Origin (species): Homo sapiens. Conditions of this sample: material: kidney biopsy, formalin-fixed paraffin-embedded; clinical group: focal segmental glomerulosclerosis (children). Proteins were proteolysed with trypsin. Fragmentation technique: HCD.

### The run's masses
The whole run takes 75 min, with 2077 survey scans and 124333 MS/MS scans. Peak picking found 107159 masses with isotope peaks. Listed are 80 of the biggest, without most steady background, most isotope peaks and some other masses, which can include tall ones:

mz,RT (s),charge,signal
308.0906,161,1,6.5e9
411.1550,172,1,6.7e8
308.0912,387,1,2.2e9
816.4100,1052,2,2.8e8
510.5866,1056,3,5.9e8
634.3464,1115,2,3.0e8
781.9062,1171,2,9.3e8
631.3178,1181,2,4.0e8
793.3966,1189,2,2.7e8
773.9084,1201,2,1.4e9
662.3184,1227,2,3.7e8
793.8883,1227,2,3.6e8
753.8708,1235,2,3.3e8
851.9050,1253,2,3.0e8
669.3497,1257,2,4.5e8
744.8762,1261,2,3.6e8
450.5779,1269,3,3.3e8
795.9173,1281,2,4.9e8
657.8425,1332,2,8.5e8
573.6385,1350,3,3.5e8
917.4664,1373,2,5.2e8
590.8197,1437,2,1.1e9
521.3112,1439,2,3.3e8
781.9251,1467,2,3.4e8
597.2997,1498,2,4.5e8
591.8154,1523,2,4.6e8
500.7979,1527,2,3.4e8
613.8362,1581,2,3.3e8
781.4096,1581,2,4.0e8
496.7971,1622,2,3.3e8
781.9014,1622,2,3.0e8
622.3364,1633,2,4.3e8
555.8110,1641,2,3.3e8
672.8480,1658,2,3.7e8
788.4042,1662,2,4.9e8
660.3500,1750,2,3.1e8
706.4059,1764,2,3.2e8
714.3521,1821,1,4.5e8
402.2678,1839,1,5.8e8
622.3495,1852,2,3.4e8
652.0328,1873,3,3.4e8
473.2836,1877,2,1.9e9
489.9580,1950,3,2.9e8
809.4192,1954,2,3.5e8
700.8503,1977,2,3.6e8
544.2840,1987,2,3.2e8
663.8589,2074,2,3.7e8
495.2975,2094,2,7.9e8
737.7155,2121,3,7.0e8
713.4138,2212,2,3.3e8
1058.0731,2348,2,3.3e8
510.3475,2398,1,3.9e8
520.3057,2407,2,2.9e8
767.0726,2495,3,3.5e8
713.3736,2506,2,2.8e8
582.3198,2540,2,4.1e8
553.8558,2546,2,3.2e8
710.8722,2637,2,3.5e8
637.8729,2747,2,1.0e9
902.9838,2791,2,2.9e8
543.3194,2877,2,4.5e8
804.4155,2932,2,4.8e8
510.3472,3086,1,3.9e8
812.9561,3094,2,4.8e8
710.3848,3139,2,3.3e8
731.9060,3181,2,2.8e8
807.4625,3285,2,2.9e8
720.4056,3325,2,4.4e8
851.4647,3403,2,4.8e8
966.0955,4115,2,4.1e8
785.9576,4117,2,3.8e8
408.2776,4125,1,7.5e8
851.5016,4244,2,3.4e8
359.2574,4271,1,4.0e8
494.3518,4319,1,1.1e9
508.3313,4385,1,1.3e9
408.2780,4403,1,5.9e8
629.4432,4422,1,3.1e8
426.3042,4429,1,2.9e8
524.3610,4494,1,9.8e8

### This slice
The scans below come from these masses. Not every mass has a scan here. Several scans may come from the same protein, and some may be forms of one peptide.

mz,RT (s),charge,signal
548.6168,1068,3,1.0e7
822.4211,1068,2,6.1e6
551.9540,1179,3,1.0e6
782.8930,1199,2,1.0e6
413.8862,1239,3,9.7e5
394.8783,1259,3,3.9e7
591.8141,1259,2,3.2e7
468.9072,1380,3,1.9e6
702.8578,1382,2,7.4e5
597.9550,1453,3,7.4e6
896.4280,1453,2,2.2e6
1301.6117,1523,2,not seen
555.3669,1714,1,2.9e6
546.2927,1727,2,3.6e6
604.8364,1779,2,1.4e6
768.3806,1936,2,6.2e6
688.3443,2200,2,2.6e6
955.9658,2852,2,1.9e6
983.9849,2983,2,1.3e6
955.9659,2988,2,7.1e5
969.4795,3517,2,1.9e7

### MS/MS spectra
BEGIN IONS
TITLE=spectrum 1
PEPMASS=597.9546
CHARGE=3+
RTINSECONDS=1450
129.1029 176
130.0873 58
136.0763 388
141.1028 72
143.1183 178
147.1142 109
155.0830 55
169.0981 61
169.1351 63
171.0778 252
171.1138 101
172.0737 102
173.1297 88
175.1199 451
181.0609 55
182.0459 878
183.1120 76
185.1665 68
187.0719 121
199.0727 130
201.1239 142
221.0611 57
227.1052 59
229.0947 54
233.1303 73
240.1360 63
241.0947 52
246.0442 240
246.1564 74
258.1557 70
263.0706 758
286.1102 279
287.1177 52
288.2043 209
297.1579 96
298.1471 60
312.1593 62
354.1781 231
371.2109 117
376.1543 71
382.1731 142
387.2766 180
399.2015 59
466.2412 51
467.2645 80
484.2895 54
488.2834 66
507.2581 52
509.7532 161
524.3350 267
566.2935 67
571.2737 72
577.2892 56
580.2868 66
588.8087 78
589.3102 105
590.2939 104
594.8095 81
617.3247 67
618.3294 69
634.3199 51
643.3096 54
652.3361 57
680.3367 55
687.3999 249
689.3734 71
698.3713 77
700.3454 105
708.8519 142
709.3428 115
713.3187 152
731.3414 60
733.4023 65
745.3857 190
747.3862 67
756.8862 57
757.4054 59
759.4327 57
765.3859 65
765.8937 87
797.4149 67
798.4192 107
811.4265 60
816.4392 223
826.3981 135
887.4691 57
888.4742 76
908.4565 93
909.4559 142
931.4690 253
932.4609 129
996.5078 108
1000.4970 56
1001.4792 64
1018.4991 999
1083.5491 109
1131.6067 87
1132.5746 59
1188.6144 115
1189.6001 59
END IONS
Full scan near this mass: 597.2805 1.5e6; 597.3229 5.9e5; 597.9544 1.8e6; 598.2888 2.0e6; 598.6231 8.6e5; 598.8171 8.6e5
First choice: DM[Oxidation]LGGNGISDEYHVIR - 99%
From: Glutaryl-CoA dehydrogenase, mitochondrial (GCDH, Q92947)
Peak labels:
y8+	1018.4991
b2+	263.0706
y1+	175.1199
imm Y	136.0763
y4+	524.3350
y7+	931.4690
y5+	687.3999
y6+	816.4392
y2+	288.2043
y3+	387.2766
int(LG-CO)	143.1183
y8++	509.7532
int(IS)	201.1239
y13++	708.8519
b2-CH4SO+	199.0727
y10+	1188.6144
y6-H2O+	798.4192
y13-NH3++	700.3454
int(GN)	172.0737
int(LG)	171.1138
int(IS-CO)	173.1297
y14++ 13C	765.8937
y9+	1131.6067
y10++	594.8095
int(IS-H2O)	183.1120
b3+	376.1543
y9++	566.2935
y14++	765.3859
y8-NH3+	1001.4792
b3-CH4SO+	312.1593
y14-NH3++	756.8862
y8-H2O+	1000.4970
y12++	680.3367
int(GGN)	229.0947
y11-NH3++	643.3096
y7++	466.2412

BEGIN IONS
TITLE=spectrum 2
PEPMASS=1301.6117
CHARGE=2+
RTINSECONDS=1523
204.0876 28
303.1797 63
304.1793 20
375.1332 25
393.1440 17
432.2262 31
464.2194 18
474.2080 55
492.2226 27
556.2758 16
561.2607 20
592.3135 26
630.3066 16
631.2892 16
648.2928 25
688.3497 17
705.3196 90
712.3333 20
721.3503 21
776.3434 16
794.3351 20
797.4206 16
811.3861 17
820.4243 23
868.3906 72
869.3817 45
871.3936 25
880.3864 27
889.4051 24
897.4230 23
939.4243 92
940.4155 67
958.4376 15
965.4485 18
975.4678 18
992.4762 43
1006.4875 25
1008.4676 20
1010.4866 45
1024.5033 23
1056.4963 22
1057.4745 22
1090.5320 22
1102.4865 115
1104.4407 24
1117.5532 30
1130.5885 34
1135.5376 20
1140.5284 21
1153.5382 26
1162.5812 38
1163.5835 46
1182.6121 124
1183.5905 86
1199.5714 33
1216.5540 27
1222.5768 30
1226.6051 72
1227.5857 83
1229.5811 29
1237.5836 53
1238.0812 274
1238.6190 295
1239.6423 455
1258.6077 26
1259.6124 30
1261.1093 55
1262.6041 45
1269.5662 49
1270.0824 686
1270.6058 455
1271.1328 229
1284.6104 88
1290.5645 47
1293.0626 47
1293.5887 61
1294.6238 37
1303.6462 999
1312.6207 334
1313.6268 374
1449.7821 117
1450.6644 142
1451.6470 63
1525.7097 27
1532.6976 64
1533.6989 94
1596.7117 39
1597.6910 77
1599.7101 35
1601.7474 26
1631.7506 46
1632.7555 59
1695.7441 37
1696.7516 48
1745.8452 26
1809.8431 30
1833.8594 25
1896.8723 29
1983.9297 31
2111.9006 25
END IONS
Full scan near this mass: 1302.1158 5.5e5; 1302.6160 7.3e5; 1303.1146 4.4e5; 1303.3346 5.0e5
First choice: SAM[Oxidation]SVQSSLVM[Oxidation]HPIYAYGSEEQR - 99%
From: Glutaryl-CoA dehydrogenase, mitochondrial (GCDH, Q92947)
Peak labels:
y11+ 13C	1313.6268
y11+	1312.6207
y9+	1102.4865
y8+	939.4243
y6+	705.3196
y7+	868.3906
y2+	303.1797
b5-H2O+	474.2080
prec-NH3++	1293.0626
b12+	1290.5645
y13+	1596.7117
y11-H2O+	1294.6238
y3+	432.2262
y21++	1222.5768
b11+	1153.5382
b10+	1006.4875
b4-H2O+	375.1332
y5+	648.2928
b9-H2O+	889.4051
y20-NH3++	1140.5284
b8+	794.3351
y4+	561.2607
b4+	393.1440
b6-CH4SO+	556.2758

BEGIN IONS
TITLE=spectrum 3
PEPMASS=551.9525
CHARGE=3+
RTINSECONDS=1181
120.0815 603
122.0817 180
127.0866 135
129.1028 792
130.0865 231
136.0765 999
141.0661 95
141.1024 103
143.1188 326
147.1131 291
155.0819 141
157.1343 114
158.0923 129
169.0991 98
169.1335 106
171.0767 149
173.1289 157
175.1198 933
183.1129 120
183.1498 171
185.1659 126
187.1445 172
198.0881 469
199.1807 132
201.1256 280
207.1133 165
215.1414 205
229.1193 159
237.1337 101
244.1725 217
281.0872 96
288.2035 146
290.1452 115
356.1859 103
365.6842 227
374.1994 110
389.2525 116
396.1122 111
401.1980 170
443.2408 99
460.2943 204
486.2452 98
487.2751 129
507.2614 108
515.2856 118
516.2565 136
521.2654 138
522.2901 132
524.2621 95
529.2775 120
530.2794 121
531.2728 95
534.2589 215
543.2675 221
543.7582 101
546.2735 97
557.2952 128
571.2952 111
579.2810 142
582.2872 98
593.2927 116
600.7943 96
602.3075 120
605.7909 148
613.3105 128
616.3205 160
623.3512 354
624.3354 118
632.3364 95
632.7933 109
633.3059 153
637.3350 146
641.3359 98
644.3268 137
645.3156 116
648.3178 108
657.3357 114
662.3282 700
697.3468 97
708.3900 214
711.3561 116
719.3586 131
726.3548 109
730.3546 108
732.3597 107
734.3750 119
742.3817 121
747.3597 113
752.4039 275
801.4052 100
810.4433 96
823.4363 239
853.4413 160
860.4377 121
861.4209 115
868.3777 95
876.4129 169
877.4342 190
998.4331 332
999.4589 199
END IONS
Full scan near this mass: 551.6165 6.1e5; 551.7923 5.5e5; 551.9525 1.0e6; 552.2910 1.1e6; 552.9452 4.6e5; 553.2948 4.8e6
First choice: HVHLENATEYATLR - 99%
From: Uncharacterized protein C11orf52 (C11orf52, Q96A22)
Peak labels:
imm Y	136.0765
y1+	175.1198
y5+	623.3512
y6+	752.4039
b6++	365.6842
y4+	460.2943
b7++	401.1980
b5+	616.3205
y7+	853.4413
b11++	633.3059
y2+	288.2035
b9++	516.2565
y1-NH3+	158.0923
b4+	487.2751
y6-H2O+	734.3750
y3+	389.2525
b3+	374.1994
b6+	730.3546
b3-H2O+	356.1859
b2+	237.1337
b7+	801.4052
prec-NH3+++	546.2735

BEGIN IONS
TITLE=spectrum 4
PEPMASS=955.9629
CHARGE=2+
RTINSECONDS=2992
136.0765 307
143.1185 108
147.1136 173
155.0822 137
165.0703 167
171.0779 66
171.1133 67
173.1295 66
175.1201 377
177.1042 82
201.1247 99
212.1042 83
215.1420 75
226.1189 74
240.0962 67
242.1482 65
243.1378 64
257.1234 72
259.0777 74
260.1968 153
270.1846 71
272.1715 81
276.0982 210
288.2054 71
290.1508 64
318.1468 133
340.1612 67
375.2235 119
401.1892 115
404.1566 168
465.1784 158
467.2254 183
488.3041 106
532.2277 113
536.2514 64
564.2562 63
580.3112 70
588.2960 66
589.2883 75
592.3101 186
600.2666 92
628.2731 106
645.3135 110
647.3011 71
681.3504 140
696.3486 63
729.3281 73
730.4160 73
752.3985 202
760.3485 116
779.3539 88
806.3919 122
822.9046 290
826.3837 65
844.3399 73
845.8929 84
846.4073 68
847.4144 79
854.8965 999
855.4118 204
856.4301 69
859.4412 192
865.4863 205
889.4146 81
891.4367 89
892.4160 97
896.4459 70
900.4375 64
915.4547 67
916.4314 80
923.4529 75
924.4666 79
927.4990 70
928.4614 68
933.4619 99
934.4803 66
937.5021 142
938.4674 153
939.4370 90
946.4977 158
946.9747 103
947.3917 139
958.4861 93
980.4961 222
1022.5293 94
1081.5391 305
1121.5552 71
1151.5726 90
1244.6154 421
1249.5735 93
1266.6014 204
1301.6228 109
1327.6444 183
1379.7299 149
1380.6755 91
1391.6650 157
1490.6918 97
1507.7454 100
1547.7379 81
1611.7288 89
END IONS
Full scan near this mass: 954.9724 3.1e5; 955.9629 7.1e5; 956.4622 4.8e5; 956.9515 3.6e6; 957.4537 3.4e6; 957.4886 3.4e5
First choice: M[Oxidation]QQQLDEYQ[Deamidated]ELLDIK - 95%
From: Prelamin-A/C (LMNA, P02545)
Peak labels:
imm Y	136.0765
b2+	276.0982
y10+	1266.6014
y1+	147.1136
b3+	404.1566
y2+	260.1968
y11-H2O++	681.3504
y3+	375.2235
b4+	532.2277
b5+	645.3135
y4+	488.3041
b5-NH3+	628.2731
y12+	1507.7454
y12-NH3+	1490.6918
y8+	1022.5293
y10-NH3+	1249.5735
y9+	1151.5726
b2-NH3+	259.0777
y6+	730.4160
b3-CH4SO+	340.1612

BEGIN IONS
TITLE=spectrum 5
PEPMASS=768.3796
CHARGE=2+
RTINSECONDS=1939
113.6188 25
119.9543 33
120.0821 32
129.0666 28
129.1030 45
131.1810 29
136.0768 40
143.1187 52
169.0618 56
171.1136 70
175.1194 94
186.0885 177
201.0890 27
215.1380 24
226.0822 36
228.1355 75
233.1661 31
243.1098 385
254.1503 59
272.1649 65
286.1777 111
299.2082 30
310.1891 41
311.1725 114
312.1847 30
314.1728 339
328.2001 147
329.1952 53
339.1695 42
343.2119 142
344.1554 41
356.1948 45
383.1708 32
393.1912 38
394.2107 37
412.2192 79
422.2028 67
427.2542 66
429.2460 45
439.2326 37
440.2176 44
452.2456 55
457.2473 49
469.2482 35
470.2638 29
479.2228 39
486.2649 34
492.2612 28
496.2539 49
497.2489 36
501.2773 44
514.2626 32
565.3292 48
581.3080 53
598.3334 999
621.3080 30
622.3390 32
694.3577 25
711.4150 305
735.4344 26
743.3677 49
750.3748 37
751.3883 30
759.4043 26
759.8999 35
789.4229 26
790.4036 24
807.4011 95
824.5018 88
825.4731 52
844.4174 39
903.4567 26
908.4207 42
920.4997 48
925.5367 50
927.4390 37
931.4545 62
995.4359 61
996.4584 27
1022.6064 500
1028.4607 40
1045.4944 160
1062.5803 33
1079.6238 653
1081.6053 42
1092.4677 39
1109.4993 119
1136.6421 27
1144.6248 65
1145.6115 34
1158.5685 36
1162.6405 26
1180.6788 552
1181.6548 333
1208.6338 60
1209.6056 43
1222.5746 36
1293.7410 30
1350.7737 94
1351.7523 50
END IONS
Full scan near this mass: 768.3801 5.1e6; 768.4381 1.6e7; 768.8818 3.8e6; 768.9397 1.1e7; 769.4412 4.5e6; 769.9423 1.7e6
First choice: [Formyl]-TALINSTGEEVAM[Oxidation]R - 40%
From: Prelamin-A/C (LMNA, P02545), if the peptide is right
Peak labels:
b3+	314.1728
y10-CH4SO+	1045.4944
y10+	1109.4993
a3+	286.1777
y1+	175.1194
b4+	427.2542
y9-CH4SO+	931.4545
y9+	995.4359
y3-CH4SO+	329.1952
y7-CH4SO+	743.3677
y8+	908.4207
y10-NH3+	1092.4677
y8-CH4SO+	844.4174
y3+	393.1912
y11+	1222.5746
y5+	621.3080
y4+	492.2612
b2+	201.0890

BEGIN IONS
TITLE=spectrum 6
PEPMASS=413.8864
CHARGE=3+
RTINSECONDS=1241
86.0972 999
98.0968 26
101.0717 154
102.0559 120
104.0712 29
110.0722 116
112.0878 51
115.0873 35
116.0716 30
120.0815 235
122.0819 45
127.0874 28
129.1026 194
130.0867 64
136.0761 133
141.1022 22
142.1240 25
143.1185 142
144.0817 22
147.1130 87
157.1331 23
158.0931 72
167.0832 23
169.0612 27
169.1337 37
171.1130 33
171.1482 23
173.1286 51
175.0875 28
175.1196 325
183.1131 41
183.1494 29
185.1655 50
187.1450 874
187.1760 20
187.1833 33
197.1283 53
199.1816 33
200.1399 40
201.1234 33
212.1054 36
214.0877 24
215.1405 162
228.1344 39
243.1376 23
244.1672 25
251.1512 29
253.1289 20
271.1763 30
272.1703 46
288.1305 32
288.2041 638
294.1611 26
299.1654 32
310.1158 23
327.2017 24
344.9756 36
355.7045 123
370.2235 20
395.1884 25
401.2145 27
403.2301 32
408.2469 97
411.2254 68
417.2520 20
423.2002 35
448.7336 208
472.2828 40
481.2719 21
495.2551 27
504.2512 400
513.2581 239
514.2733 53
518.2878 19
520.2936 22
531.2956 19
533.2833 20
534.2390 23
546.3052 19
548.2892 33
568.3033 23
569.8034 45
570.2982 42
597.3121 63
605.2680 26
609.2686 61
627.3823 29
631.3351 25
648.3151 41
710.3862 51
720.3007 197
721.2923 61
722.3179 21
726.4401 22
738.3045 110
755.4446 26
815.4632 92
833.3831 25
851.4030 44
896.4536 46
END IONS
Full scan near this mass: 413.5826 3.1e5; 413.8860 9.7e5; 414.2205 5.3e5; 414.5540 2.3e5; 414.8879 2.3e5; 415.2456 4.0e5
First choice: TLEGELH[Carbamidomethyl]DLR - 75%
From: Prelamin-A/C (LMNA, P02545), if the peptide is right
Peak labels:
imm L/I	86.0972
a2+	187.1450
y2+	288.2041
y8-H2O++	504.2512
y1+	175.1196
y8++	513.2581
y7++	448.7336
b2+	215.1405
y5++	355.7045
imm E	102.0559
imm H	110.0722
y1-NH3+	158.0931
y4+	597.3121
b2-H2O+	197.1283
y5+	710.3862
imm R-NH3	112.0878
y7+	896.4536
y9++	569.8034
int(LH[Carbamidomethyl]D)	423.2002
y3+	403.2301
y2-NH3+	271.1763
int(H[Carbamidomethyl]D)	310.1158

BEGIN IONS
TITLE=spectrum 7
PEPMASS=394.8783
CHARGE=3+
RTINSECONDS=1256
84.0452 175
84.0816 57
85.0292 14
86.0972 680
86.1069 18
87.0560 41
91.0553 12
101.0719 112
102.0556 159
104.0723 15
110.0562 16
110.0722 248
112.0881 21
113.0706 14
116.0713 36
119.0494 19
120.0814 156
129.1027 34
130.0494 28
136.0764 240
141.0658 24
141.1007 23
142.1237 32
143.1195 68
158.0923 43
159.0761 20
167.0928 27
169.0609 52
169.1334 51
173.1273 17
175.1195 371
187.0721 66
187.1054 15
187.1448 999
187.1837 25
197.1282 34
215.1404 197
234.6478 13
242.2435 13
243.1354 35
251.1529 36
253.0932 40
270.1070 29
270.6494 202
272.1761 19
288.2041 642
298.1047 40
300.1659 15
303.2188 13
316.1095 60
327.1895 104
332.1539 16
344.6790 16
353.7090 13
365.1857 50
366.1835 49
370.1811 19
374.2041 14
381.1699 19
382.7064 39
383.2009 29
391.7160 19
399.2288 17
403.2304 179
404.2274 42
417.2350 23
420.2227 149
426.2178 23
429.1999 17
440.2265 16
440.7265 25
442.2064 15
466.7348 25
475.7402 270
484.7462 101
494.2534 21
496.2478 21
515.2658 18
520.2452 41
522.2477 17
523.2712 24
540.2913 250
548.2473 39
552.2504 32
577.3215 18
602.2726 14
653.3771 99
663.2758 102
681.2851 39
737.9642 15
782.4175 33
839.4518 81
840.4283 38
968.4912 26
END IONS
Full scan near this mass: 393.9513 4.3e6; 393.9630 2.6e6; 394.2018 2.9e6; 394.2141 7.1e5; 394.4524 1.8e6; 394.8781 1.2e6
First choice: TLEGELHDLR - 99%
From: Prelamin-A/C (LMNA, P02545)
Peak labels:
a2+	187.1448
imm L/I	86.0972
y2+	288.2041
y1+	175.1195
y8-H2O++	475.7402
y4+	540.2913
imm H	110.0722
y4++	270.6494
b2+	215.1404
y3+	403.2304
imm E-H2O	84.0452
imm E	102.0556
y7++	420.2227
y5++	327.1895
y8++	484.7462
y5+	653.3771
y7+	839.4518
int(EG)	187.0721
int(EG-H2O)	169.0609
y1-NH3+	158.0923
int(HD)	253.0932
y6-H2O++	382.7064
int(LH)	251.1529
int(LE)	243.1354
b2-H2O+	197.1282
y6+	782.4175
y6-NH3++	383.2009
y8+	968.4912
y4-NH3+	523.2712
imm R-NH3	112.0881
int(EG-CO)	159.0761
y6++	391.7160
int(LEGE)	429.1999

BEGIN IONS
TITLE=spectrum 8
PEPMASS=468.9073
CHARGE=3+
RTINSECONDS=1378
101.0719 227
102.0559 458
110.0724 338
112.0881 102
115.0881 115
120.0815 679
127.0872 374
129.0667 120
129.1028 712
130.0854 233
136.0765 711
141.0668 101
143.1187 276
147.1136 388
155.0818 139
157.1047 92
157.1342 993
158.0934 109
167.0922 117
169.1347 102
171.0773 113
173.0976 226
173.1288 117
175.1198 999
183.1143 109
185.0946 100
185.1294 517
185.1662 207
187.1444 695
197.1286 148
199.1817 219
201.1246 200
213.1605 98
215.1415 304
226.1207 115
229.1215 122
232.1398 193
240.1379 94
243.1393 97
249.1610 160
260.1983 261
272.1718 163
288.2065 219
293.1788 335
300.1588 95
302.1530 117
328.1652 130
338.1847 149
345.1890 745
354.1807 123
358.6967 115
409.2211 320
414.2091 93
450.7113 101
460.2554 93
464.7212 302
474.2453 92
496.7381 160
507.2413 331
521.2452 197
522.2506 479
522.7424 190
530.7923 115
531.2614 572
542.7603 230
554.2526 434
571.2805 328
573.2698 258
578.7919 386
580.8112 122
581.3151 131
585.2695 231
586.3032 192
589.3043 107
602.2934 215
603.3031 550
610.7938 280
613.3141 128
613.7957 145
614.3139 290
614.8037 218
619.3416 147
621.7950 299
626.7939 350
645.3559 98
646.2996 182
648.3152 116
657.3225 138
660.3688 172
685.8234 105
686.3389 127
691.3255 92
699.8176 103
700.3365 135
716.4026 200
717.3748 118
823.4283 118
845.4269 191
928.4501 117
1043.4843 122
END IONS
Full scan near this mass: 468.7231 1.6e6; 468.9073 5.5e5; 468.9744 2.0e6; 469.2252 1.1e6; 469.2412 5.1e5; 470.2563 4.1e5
First choice: LALDM[Oxidation]EIH[Carbamidomethyl]AYR - 90%
From: Prelamin-A/C (LMNA, P02545)
Peak labels:
y1+	175.1198
a2+	157.1342
imm Y	136.0765
y4+	603.3031
b2+	185.1294
y8-CH4SO++	522.2506
imm E	102.0559
y8++	554.2526
y9-CH4SO++	578.7919
imm H	110.0724
y3+	409.2211
y9++	610.7938
y6+	845.4269
y7++	496.7381
y2+	338.1847
y4++	302.1530
y5++	358.6967
y1-NH3+	158.0934
imm R-NH3	112.0881
int(ALD)	300.1588
y6-H2O++	414.2091

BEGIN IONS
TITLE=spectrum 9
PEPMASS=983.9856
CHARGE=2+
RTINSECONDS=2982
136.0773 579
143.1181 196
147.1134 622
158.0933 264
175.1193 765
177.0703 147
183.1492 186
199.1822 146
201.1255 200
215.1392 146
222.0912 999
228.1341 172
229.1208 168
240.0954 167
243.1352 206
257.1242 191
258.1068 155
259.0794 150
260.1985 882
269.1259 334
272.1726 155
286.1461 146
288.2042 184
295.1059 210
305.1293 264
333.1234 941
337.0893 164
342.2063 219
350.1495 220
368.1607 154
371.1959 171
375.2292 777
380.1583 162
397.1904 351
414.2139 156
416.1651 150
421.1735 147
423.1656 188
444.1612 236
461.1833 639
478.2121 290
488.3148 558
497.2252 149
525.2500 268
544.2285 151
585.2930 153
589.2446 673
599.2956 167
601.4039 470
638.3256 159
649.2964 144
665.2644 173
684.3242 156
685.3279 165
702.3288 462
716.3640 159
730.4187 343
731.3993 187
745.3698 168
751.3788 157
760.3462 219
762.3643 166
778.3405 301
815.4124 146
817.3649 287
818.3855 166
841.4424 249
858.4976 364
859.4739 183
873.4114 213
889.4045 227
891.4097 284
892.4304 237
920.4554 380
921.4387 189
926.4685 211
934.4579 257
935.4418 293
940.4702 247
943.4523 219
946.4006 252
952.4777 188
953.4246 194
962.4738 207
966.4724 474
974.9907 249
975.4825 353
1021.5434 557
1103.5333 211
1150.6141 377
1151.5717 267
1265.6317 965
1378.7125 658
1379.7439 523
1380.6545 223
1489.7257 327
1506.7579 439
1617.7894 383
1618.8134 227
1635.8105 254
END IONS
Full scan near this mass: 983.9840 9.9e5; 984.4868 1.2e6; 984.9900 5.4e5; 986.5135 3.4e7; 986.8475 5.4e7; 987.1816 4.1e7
Compared with scan 4, the neutral mass is about 56.05 Da heavier. The peaks in common include scan 4's y1+, y2+, y3+ and y4+.
First choice: [Carbamidomethyl]-M[Oxidation]QQQLDEYQELLDIK - 70%
From: Prelamin-A/C (LMNA, P02545), if the peptide is right
Peak labels:
y10+	1265.6317
b2+	333.1234
y2+	260.1985
y3+	375.2292
b4+	589.2446
y11+	1378.7125
b3+	461.1833
y1+	147.1134
imm Y	136.0773
y4+	488.3148
y8+	1021.5434
y5+	601.4039
b5+	702.3288
y12+	1506.7579
y13-NH3+	1617.7894
y9+	1150.6141
y7+	858.4976
prec-NH3++	975.4825
b2-CH4SO+	269.1259
y12-NH3+	1489.7257
b6+	817.3649
a2+	305.1293
b7+	946.4006
prec-H2O++	974.9907
b3-NH3+	444.1612
int(LLD)	342.2063
int(EL)	243.1352
int(LD-CO)	201.1255
int(QQ)	257.1242
int(QEL)	371.1959
int(LD)	229.1208
y12-NH3++	745.3698
b5-CH4SO+	638.3256
b5-H2O+	684.3242
int(EYQ)	421.1735
a1+	177.0703
int(EL-CO)	215.1392

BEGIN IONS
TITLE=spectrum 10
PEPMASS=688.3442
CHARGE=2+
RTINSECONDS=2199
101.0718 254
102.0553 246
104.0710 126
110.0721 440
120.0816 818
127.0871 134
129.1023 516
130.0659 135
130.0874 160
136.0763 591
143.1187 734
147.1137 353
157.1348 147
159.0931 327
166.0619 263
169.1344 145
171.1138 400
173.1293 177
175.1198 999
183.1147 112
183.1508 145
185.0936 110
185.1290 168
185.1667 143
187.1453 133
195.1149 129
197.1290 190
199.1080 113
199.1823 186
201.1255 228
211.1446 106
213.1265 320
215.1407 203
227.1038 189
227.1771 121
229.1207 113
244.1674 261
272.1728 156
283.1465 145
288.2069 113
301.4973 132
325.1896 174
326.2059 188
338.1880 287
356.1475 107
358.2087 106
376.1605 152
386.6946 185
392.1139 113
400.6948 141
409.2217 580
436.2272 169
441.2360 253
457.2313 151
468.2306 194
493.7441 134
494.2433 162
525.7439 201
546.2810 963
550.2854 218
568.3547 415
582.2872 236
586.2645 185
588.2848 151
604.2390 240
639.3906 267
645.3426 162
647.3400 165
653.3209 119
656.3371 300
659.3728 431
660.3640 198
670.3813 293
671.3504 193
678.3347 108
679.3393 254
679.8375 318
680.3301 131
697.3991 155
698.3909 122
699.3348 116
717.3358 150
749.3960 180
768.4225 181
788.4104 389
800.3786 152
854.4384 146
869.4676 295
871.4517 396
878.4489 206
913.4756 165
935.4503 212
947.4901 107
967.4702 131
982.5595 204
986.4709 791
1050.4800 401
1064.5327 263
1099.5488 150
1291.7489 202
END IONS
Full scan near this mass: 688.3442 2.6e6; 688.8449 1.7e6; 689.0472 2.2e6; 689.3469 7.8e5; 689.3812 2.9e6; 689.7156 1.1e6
Compared with scan 8, this peptide measures about 29.03 Da lighter. Recurring here: that scan's y1+, y2+ and y3+.
First choice: [Formyl]-LALDM[Oxidation]EIHAYR - 85%
From: Prelamin-A/C (LMNA, P02545)
Peak labels:
y1+	175.1198
y4+	546.2810
imm Y	136.0763
y3+	409.2217
imm H	110.0721
y5+	659.3728
y8+	1050.4800
y7-CH4SO+	871.4517
y6+	788.4104
b2+	213.1265
prec-NH3++	679.8375
y2+	338.1880
prec-H2O++	679.3393
b4+	441.2360
imm E	102.0553
y9++	582.2872
y9-CH4SO++	550.2854
y7+	935.4503
y8++	525.7439
y7++	468.2306
b3+	326.2059
y7-CH4SO++	436.2272
a2+	185.1290
y8-CH4SO++ 13C	494.2433
int(LDM[Oxidation])	376.1605
b5+	588.2848
y8-CH4SO++	493.7441
b8+	967.4702
b2-H2O+	195.1149
b6-CH4SO+	653.3209
int(DM[Oxidation]E)	392.1139

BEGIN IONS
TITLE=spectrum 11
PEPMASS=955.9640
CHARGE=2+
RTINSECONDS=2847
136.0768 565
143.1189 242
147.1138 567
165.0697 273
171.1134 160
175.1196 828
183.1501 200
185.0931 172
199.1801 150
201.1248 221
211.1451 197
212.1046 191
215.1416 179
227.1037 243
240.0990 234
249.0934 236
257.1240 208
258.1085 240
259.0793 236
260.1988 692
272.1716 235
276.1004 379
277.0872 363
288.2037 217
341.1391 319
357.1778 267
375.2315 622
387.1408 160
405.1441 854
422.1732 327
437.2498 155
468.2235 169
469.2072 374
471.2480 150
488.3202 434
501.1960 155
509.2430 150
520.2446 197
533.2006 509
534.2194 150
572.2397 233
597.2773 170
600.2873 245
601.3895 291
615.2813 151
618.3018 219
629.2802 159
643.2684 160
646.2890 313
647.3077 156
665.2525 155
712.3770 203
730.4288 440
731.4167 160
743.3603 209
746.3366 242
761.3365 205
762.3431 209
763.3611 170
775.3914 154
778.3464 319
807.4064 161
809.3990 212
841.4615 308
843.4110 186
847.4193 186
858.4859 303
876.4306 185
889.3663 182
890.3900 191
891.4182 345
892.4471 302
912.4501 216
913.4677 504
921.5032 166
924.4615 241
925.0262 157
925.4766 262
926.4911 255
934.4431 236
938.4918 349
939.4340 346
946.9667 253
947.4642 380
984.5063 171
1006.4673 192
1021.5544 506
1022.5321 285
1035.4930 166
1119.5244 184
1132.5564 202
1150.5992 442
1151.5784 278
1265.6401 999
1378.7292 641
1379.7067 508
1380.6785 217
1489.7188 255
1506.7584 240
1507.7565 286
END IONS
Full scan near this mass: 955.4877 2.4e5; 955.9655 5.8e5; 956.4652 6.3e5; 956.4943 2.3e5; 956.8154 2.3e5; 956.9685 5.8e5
The same precursor as scan 4, but 2 min earlier. A modification may sit on another residue here, which would move the fragments between the two sites. Shared peaks include scan 4's b2+, y1+, y2+ and y6+.
First choice: M[Oxidation]QQ[Deamidated]QLDEYQELLDIK - 50%; else M[Oxidation]Q[Deamidated]QQLDEYQELLDIK - 45%
From: Prelamin-A/C (LMNA, P02545)
Peak labels (first sequence):
y10+	1265.6401
b3+	405.1441
y2+	260.1988
y11+	1378.7292
y1+	147.1138
imm Y	136.0768
b4+	533.2006
y8+	1021.5544
y9+	1150.5992
y6+	730.4288
prec-H2O++ 13C	947.4642
b2+	276.1004
b4-CH4SO+	469.2072
b5+	646.2890
y7-NH3+	841.4615
y7+	858.4859
y5+	601.3895
y12+ 13C	1507.7565
int(QLD)	357.1778
y12-NH3+	1489.7188
prec-H2O++	946.9667
y12+	1506.7584
b2-NH3+	259.0793
y13-H2O++	809.3990
b2-CH4SO+	212.1046
b3-H2O+	387.1408
int(ELLD)	471.2480

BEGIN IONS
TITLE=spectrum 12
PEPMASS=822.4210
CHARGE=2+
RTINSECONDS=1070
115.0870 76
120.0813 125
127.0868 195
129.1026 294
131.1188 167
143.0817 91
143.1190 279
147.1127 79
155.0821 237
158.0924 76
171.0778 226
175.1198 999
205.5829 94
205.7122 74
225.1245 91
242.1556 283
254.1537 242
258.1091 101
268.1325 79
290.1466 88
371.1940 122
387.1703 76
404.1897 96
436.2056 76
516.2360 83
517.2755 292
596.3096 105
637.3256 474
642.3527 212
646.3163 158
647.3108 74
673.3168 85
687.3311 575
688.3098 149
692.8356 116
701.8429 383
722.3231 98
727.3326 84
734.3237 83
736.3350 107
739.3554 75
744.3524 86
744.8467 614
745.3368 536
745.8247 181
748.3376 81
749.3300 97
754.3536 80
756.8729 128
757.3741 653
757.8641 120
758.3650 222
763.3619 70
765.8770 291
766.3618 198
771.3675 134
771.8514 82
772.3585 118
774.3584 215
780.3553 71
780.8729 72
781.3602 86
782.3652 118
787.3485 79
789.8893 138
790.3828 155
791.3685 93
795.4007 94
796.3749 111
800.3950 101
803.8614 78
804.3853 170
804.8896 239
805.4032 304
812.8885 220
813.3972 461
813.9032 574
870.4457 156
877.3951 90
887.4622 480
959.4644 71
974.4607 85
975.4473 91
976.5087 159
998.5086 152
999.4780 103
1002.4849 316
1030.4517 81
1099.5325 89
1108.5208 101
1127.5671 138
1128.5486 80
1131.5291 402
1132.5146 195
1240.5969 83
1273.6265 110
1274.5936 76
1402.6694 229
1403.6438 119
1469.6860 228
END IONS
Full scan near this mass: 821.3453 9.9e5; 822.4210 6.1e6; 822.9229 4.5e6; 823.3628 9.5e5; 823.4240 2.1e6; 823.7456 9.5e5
First choice: LQEK[Methyl]EDLQELNDR - 90%
From: Prelamin-A/C (LMNA, P02545)
Peak labels:
y1+	175.1198
b6+	757.3741
prec-NH3++	813.9032
y7+	887.4622
y10++	637.3256
prec-H2O++	813.3972
y9+	1131.5291
y11++	701.8429
y8+	1002.4849
y4+	517.2755
y12++	765.8770
y11+	1402.6694
b5+	642.3527
y5+	646.3163
b7+	870.4457
b8+	998.5086
b9+	1127.5671
y12-H2O++	756.8729
b3+	371.1940
y11-H2O++	692.8356
y10+	1273.6265
int(QE)	258.1091
y3+	404.1897
b2-NH3+	225.1245
y2+	290.1466
y1-NH3+	158.0924
b6-H2O+	739.3554

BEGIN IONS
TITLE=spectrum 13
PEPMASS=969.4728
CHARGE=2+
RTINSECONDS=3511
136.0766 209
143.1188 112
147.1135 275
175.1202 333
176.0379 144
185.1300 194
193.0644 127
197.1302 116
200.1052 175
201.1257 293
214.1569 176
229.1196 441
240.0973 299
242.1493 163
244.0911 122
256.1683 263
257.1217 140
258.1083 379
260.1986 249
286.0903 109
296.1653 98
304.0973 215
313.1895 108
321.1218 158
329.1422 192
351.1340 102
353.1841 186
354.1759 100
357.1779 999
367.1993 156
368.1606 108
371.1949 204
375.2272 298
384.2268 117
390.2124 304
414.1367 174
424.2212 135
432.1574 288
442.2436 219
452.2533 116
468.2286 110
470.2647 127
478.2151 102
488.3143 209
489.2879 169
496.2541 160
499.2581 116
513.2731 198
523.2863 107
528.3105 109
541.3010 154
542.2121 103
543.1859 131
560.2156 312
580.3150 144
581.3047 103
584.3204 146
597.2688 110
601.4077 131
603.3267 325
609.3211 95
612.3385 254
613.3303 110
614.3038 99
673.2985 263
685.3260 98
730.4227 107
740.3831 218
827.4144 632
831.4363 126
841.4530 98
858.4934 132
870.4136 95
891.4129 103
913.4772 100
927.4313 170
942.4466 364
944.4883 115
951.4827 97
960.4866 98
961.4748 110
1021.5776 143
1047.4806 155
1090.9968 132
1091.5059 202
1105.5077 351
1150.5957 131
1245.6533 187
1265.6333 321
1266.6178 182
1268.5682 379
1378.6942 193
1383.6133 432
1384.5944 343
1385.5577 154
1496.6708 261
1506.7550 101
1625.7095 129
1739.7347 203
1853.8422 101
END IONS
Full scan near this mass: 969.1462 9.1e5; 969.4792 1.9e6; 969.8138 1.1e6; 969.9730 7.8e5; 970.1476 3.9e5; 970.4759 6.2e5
Relative to scan 4, the neutral mass is about 27.02 Da heavier. The peaks in common include scan 4's y1+, y2+, y3+, y4+ and y6+.
First choice: [Formyl]-M[Oxidation]QQQLDEYQELLDIK - 90%
From: Prelamin-A/C (LMNA, P02545)
Peak labels:
int(QLD)	357.1779
y10+	1265.6333
b4+	560.2156
b2-CH4SO+	240.0973
y3+	375.2272
b3+	432.1574
y1+	147.1135
b5+	673.2985
y2+	260.1986
b2+	304.0973
y4+	488.3143
imm Y	136.0766
int(QEL)	371.1949
y11+	1378.6942
int(QEL-H2O)	353.1841
b1+	176.0379
y7+	858.4934
y9+	1150.5957
b4-NH3+	543.1859
b2-H2O+	286.0903
b3-CH4SO+	368.1606
y6+	730.4227
b4-H2O+	542.2121
y12+	1506.7550

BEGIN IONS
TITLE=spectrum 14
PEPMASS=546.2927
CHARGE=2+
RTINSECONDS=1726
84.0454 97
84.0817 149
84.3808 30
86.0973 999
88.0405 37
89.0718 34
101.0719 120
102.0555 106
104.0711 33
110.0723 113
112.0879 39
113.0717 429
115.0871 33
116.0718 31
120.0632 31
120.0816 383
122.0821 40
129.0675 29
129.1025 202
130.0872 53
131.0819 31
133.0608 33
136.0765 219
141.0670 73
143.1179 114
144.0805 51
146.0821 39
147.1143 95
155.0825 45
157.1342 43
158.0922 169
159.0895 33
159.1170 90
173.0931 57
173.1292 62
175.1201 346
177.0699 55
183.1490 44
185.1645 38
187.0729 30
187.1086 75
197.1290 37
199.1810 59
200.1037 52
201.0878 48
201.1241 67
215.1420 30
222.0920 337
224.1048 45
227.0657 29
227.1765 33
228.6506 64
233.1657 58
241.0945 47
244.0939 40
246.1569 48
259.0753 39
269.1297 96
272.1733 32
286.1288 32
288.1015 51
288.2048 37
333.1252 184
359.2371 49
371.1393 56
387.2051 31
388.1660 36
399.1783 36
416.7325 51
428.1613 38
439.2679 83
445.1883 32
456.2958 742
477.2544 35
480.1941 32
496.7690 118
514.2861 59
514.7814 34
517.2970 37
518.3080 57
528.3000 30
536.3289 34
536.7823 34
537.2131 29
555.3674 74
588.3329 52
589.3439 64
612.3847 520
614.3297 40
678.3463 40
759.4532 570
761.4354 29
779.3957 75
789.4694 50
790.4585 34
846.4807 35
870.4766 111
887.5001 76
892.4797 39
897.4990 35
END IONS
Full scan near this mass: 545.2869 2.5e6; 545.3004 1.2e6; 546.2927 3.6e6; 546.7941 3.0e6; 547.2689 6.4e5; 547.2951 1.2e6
First choice: [Carbamidomethyl]-M[Oxidation]QFGVPLAR - 90%
From: Glutaryl-CoA dehydrogenase, mitochondrial (GCDH, Q92947)
Peak labels:
imm L/I	86.0973
y4+	456.2958
y7+	759.4532
y6+	612.3847
imm F	120.0816
y1+	175.1201
b2+	333.1252
y1-NH3+	158.0922
imm Q	101.0719
y8-NH3+	870.4766
imm Q-NH3	84.0454
y4-NH3+	439.2679
y8+	887.5001
y5+	555.3674
y4++	228.6506
prec-CH4SO++	514.2861
a1+	177.0699
y3+	359.2371
y2+	246.1569
imm R-NH3	112.0879
int(VP)	197.1290
b3+	480.1941
b4+	537.2131

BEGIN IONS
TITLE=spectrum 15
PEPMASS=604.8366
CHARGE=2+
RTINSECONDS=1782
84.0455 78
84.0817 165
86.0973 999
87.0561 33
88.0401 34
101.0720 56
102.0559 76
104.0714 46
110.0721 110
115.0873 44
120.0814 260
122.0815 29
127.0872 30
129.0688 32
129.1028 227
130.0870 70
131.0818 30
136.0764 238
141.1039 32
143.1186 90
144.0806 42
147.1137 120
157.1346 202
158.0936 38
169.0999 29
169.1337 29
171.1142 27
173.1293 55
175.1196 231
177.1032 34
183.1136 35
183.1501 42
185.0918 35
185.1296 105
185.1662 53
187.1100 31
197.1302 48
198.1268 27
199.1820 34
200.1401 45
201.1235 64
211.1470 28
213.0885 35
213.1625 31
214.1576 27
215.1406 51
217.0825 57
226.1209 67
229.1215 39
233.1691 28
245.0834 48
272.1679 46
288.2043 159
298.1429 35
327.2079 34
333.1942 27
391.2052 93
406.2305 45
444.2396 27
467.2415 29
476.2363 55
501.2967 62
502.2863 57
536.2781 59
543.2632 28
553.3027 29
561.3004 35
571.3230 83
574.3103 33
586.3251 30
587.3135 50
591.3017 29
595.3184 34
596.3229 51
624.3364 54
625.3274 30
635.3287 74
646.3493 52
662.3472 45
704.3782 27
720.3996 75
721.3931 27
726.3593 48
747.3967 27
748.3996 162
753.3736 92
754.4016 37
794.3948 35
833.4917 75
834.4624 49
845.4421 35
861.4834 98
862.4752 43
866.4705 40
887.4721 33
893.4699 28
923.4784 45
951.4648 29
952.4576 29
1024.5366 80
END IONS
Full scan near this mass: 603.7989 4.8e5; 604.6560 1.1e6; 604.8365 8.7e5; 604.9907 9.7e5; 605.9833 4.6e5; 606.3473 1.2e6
First choice: AITGIQ[Deamidated]AFTASK - 95%
From: Glutaryl-CoA dehydrogenase, mitochondrial (GCDH, Q92947)
Peak labels:
imm L/I	86.0973
imm F	120.0814
y1-H2O+	129.1028
a2+	157.1346
imm K-NH3	84.0817
y1+	147.1137
b2+	185.1296
y7+	753.3736
y10+	1024.5366
y1-NH3+	130.0870
y5-NH3+	536.2781
y6+	624.3364
prec-NH3++	596.3229
y4+	406.2305
y9+	923.4784
y8+	866.4705
b9-NH3+	887.4721
y5+	553.3027

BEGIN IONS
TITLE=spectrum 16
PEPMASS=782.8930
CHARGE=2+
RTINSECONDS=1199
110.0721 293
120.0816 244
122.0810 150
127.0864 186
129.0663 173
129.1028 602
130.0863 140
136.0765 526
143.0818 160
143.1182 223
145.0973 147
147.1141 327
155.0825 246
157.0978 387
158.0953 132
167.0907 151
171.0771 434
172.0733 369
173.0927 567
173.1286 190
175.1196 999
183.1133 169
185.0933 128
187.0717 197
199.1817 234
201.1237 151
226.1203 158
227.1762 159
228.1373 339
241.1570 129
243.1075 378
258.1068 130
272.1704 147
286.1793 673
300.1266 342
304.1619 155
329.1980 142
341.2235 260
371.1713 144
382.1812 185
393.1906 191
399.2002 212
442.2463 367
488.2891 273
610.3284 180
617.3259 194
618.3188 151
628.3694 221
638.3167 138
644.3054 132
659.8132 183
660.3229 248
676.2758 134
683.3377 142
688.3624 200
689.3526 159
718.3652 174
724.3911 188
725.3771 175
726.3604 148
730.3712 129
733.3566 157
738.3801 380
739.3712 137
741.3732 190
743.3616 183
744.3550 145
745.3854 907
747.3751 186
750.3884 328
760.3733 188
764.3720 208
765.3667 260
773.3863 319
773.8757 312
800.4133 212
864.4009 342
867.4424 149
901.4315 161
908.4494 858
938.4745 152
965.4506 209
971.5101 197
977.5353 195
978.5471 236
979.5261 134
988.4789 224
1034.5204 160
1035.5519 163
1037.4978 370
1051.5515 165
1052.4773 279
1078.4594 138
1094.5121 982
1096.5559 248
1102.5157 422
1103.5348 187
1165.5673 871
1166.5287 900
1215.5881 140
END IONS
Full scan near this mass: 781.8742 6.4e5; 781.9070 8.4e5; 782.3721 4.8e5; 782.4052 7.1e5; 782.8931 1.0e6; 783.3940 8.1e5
First choice: TALINSTGEE[Carbamidomethyl]VAM[Oxidation]R - 45%; else TALINSTGE[Carbamidomethyl]EVAM[Oxidation]R - 25%
From: Prelamin-A/C (LMNA, P02545), if the peptide is right
Peak labels (first sequence):
y1+	175.1196
y10+	1166.5287
b3+	286.1793
b2+	173.0927
y7+	864.4009
prec-H2O++	773.8757
y9+	1052.4773
int(LIN)	341.2235
y5-H2O+	660.3229
b2-H2O+	155.0825
y9-CH4SO+	988.4789
y8+	965.4506
y3+	393.1906
b8-NH3+	741.3732
a2+	145.0973
y3-CH4SO+	329.1980
y1-NH3+	158.0953

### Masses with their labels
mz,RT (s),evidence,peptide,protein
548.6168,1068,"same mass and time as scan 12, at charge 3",LQEK[Methyl]EDLQELNDR,LMNA
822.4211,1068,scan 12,LQEK[Methyl]EDLQELNDR,LMNA
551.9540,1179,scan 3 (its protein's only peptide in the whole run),HVHLENATEYATLR,C11orf52 (rests on one peptide)
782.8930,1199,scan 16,TALINSTGEE[Carbamidomethyl]VAM[Oxidation]R (only a guess),"LMNA, if the peptide is right"
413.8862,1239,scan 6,TLEGELH[Carbamidomethyl]DLR (uncertain),"LMNA, if the peptide is right"
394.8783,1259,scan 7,TLEGELHDLR,LMNA
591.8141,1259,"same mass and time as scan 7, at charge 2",TLEGELHDLR,LMNA
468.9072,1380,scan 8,LALDM[Oxidation]EIH[Carbamidomethyl]AYR,LMNA
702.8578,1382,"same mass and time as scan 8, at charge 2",LALDM[Oxidation]EIH[Carbamidomethyl]AYR,LMNA
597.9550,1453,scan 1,DM[Oxidation]LGGNGISDEYHVIR,GCDH
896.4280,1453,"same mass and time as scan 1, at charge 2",DM[Oxidation]LGGNGISDEYHVIR,GCDH
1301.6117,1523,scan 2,SAM[Oxidation]SVQSSLVM[Oxidation]HPIYAYGSEEQR,GCDH
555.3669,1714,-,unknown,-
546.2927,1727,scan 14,[Carbamidomethyl]-M[Oxidation]QFGVPLAR,GCDH
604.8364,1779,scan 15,AITGIQ[Deamidated]AFTASK,GCDH
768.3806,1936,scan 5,[Formyl]-TALINSTGEEVAM[Oxidation]R (only a guess),"LMNA, if the peptide is right"
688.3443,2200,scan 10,[Formyl]-LALDM[Oxidation]EIHAYR,LMNA
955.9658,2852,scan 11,M[Oxidation]QQ[Deamidated]QLDEYQELLDIK (site uncertain),LMNA
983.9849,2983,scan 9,[Carbamidomethyl]-M[Oxidation]QQQLDEYQELLDIK (uncertain),"LMNA, if the peptide is right"
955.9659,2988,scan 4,M[Oxidation]QQQLDEYQ[Deamidated]ELLDIK,LMNA
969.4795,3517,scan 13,[Formyl]-M[Oxidation]QQQLDEYQELLDIK,LMNA

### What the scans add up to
- Scans 1, 2, 14 and 15: 4 peptides of Glutaryl-CoA dehydrogenase, mitochondrial (GCDH, Q92947). These scans cover residues 139-161, 320-328, 387-402 and 427-438 of its 438 residues.
- Scans 4, 7, 8, 10, 11, 12 and 13: 4 peptides of Prelamin-A/C (LMNA, P02545). These scans cover residues 29-41, 157-166 and 352-377 of its 664 residues. Scans 5, 6, 9 and 16 may belong here too.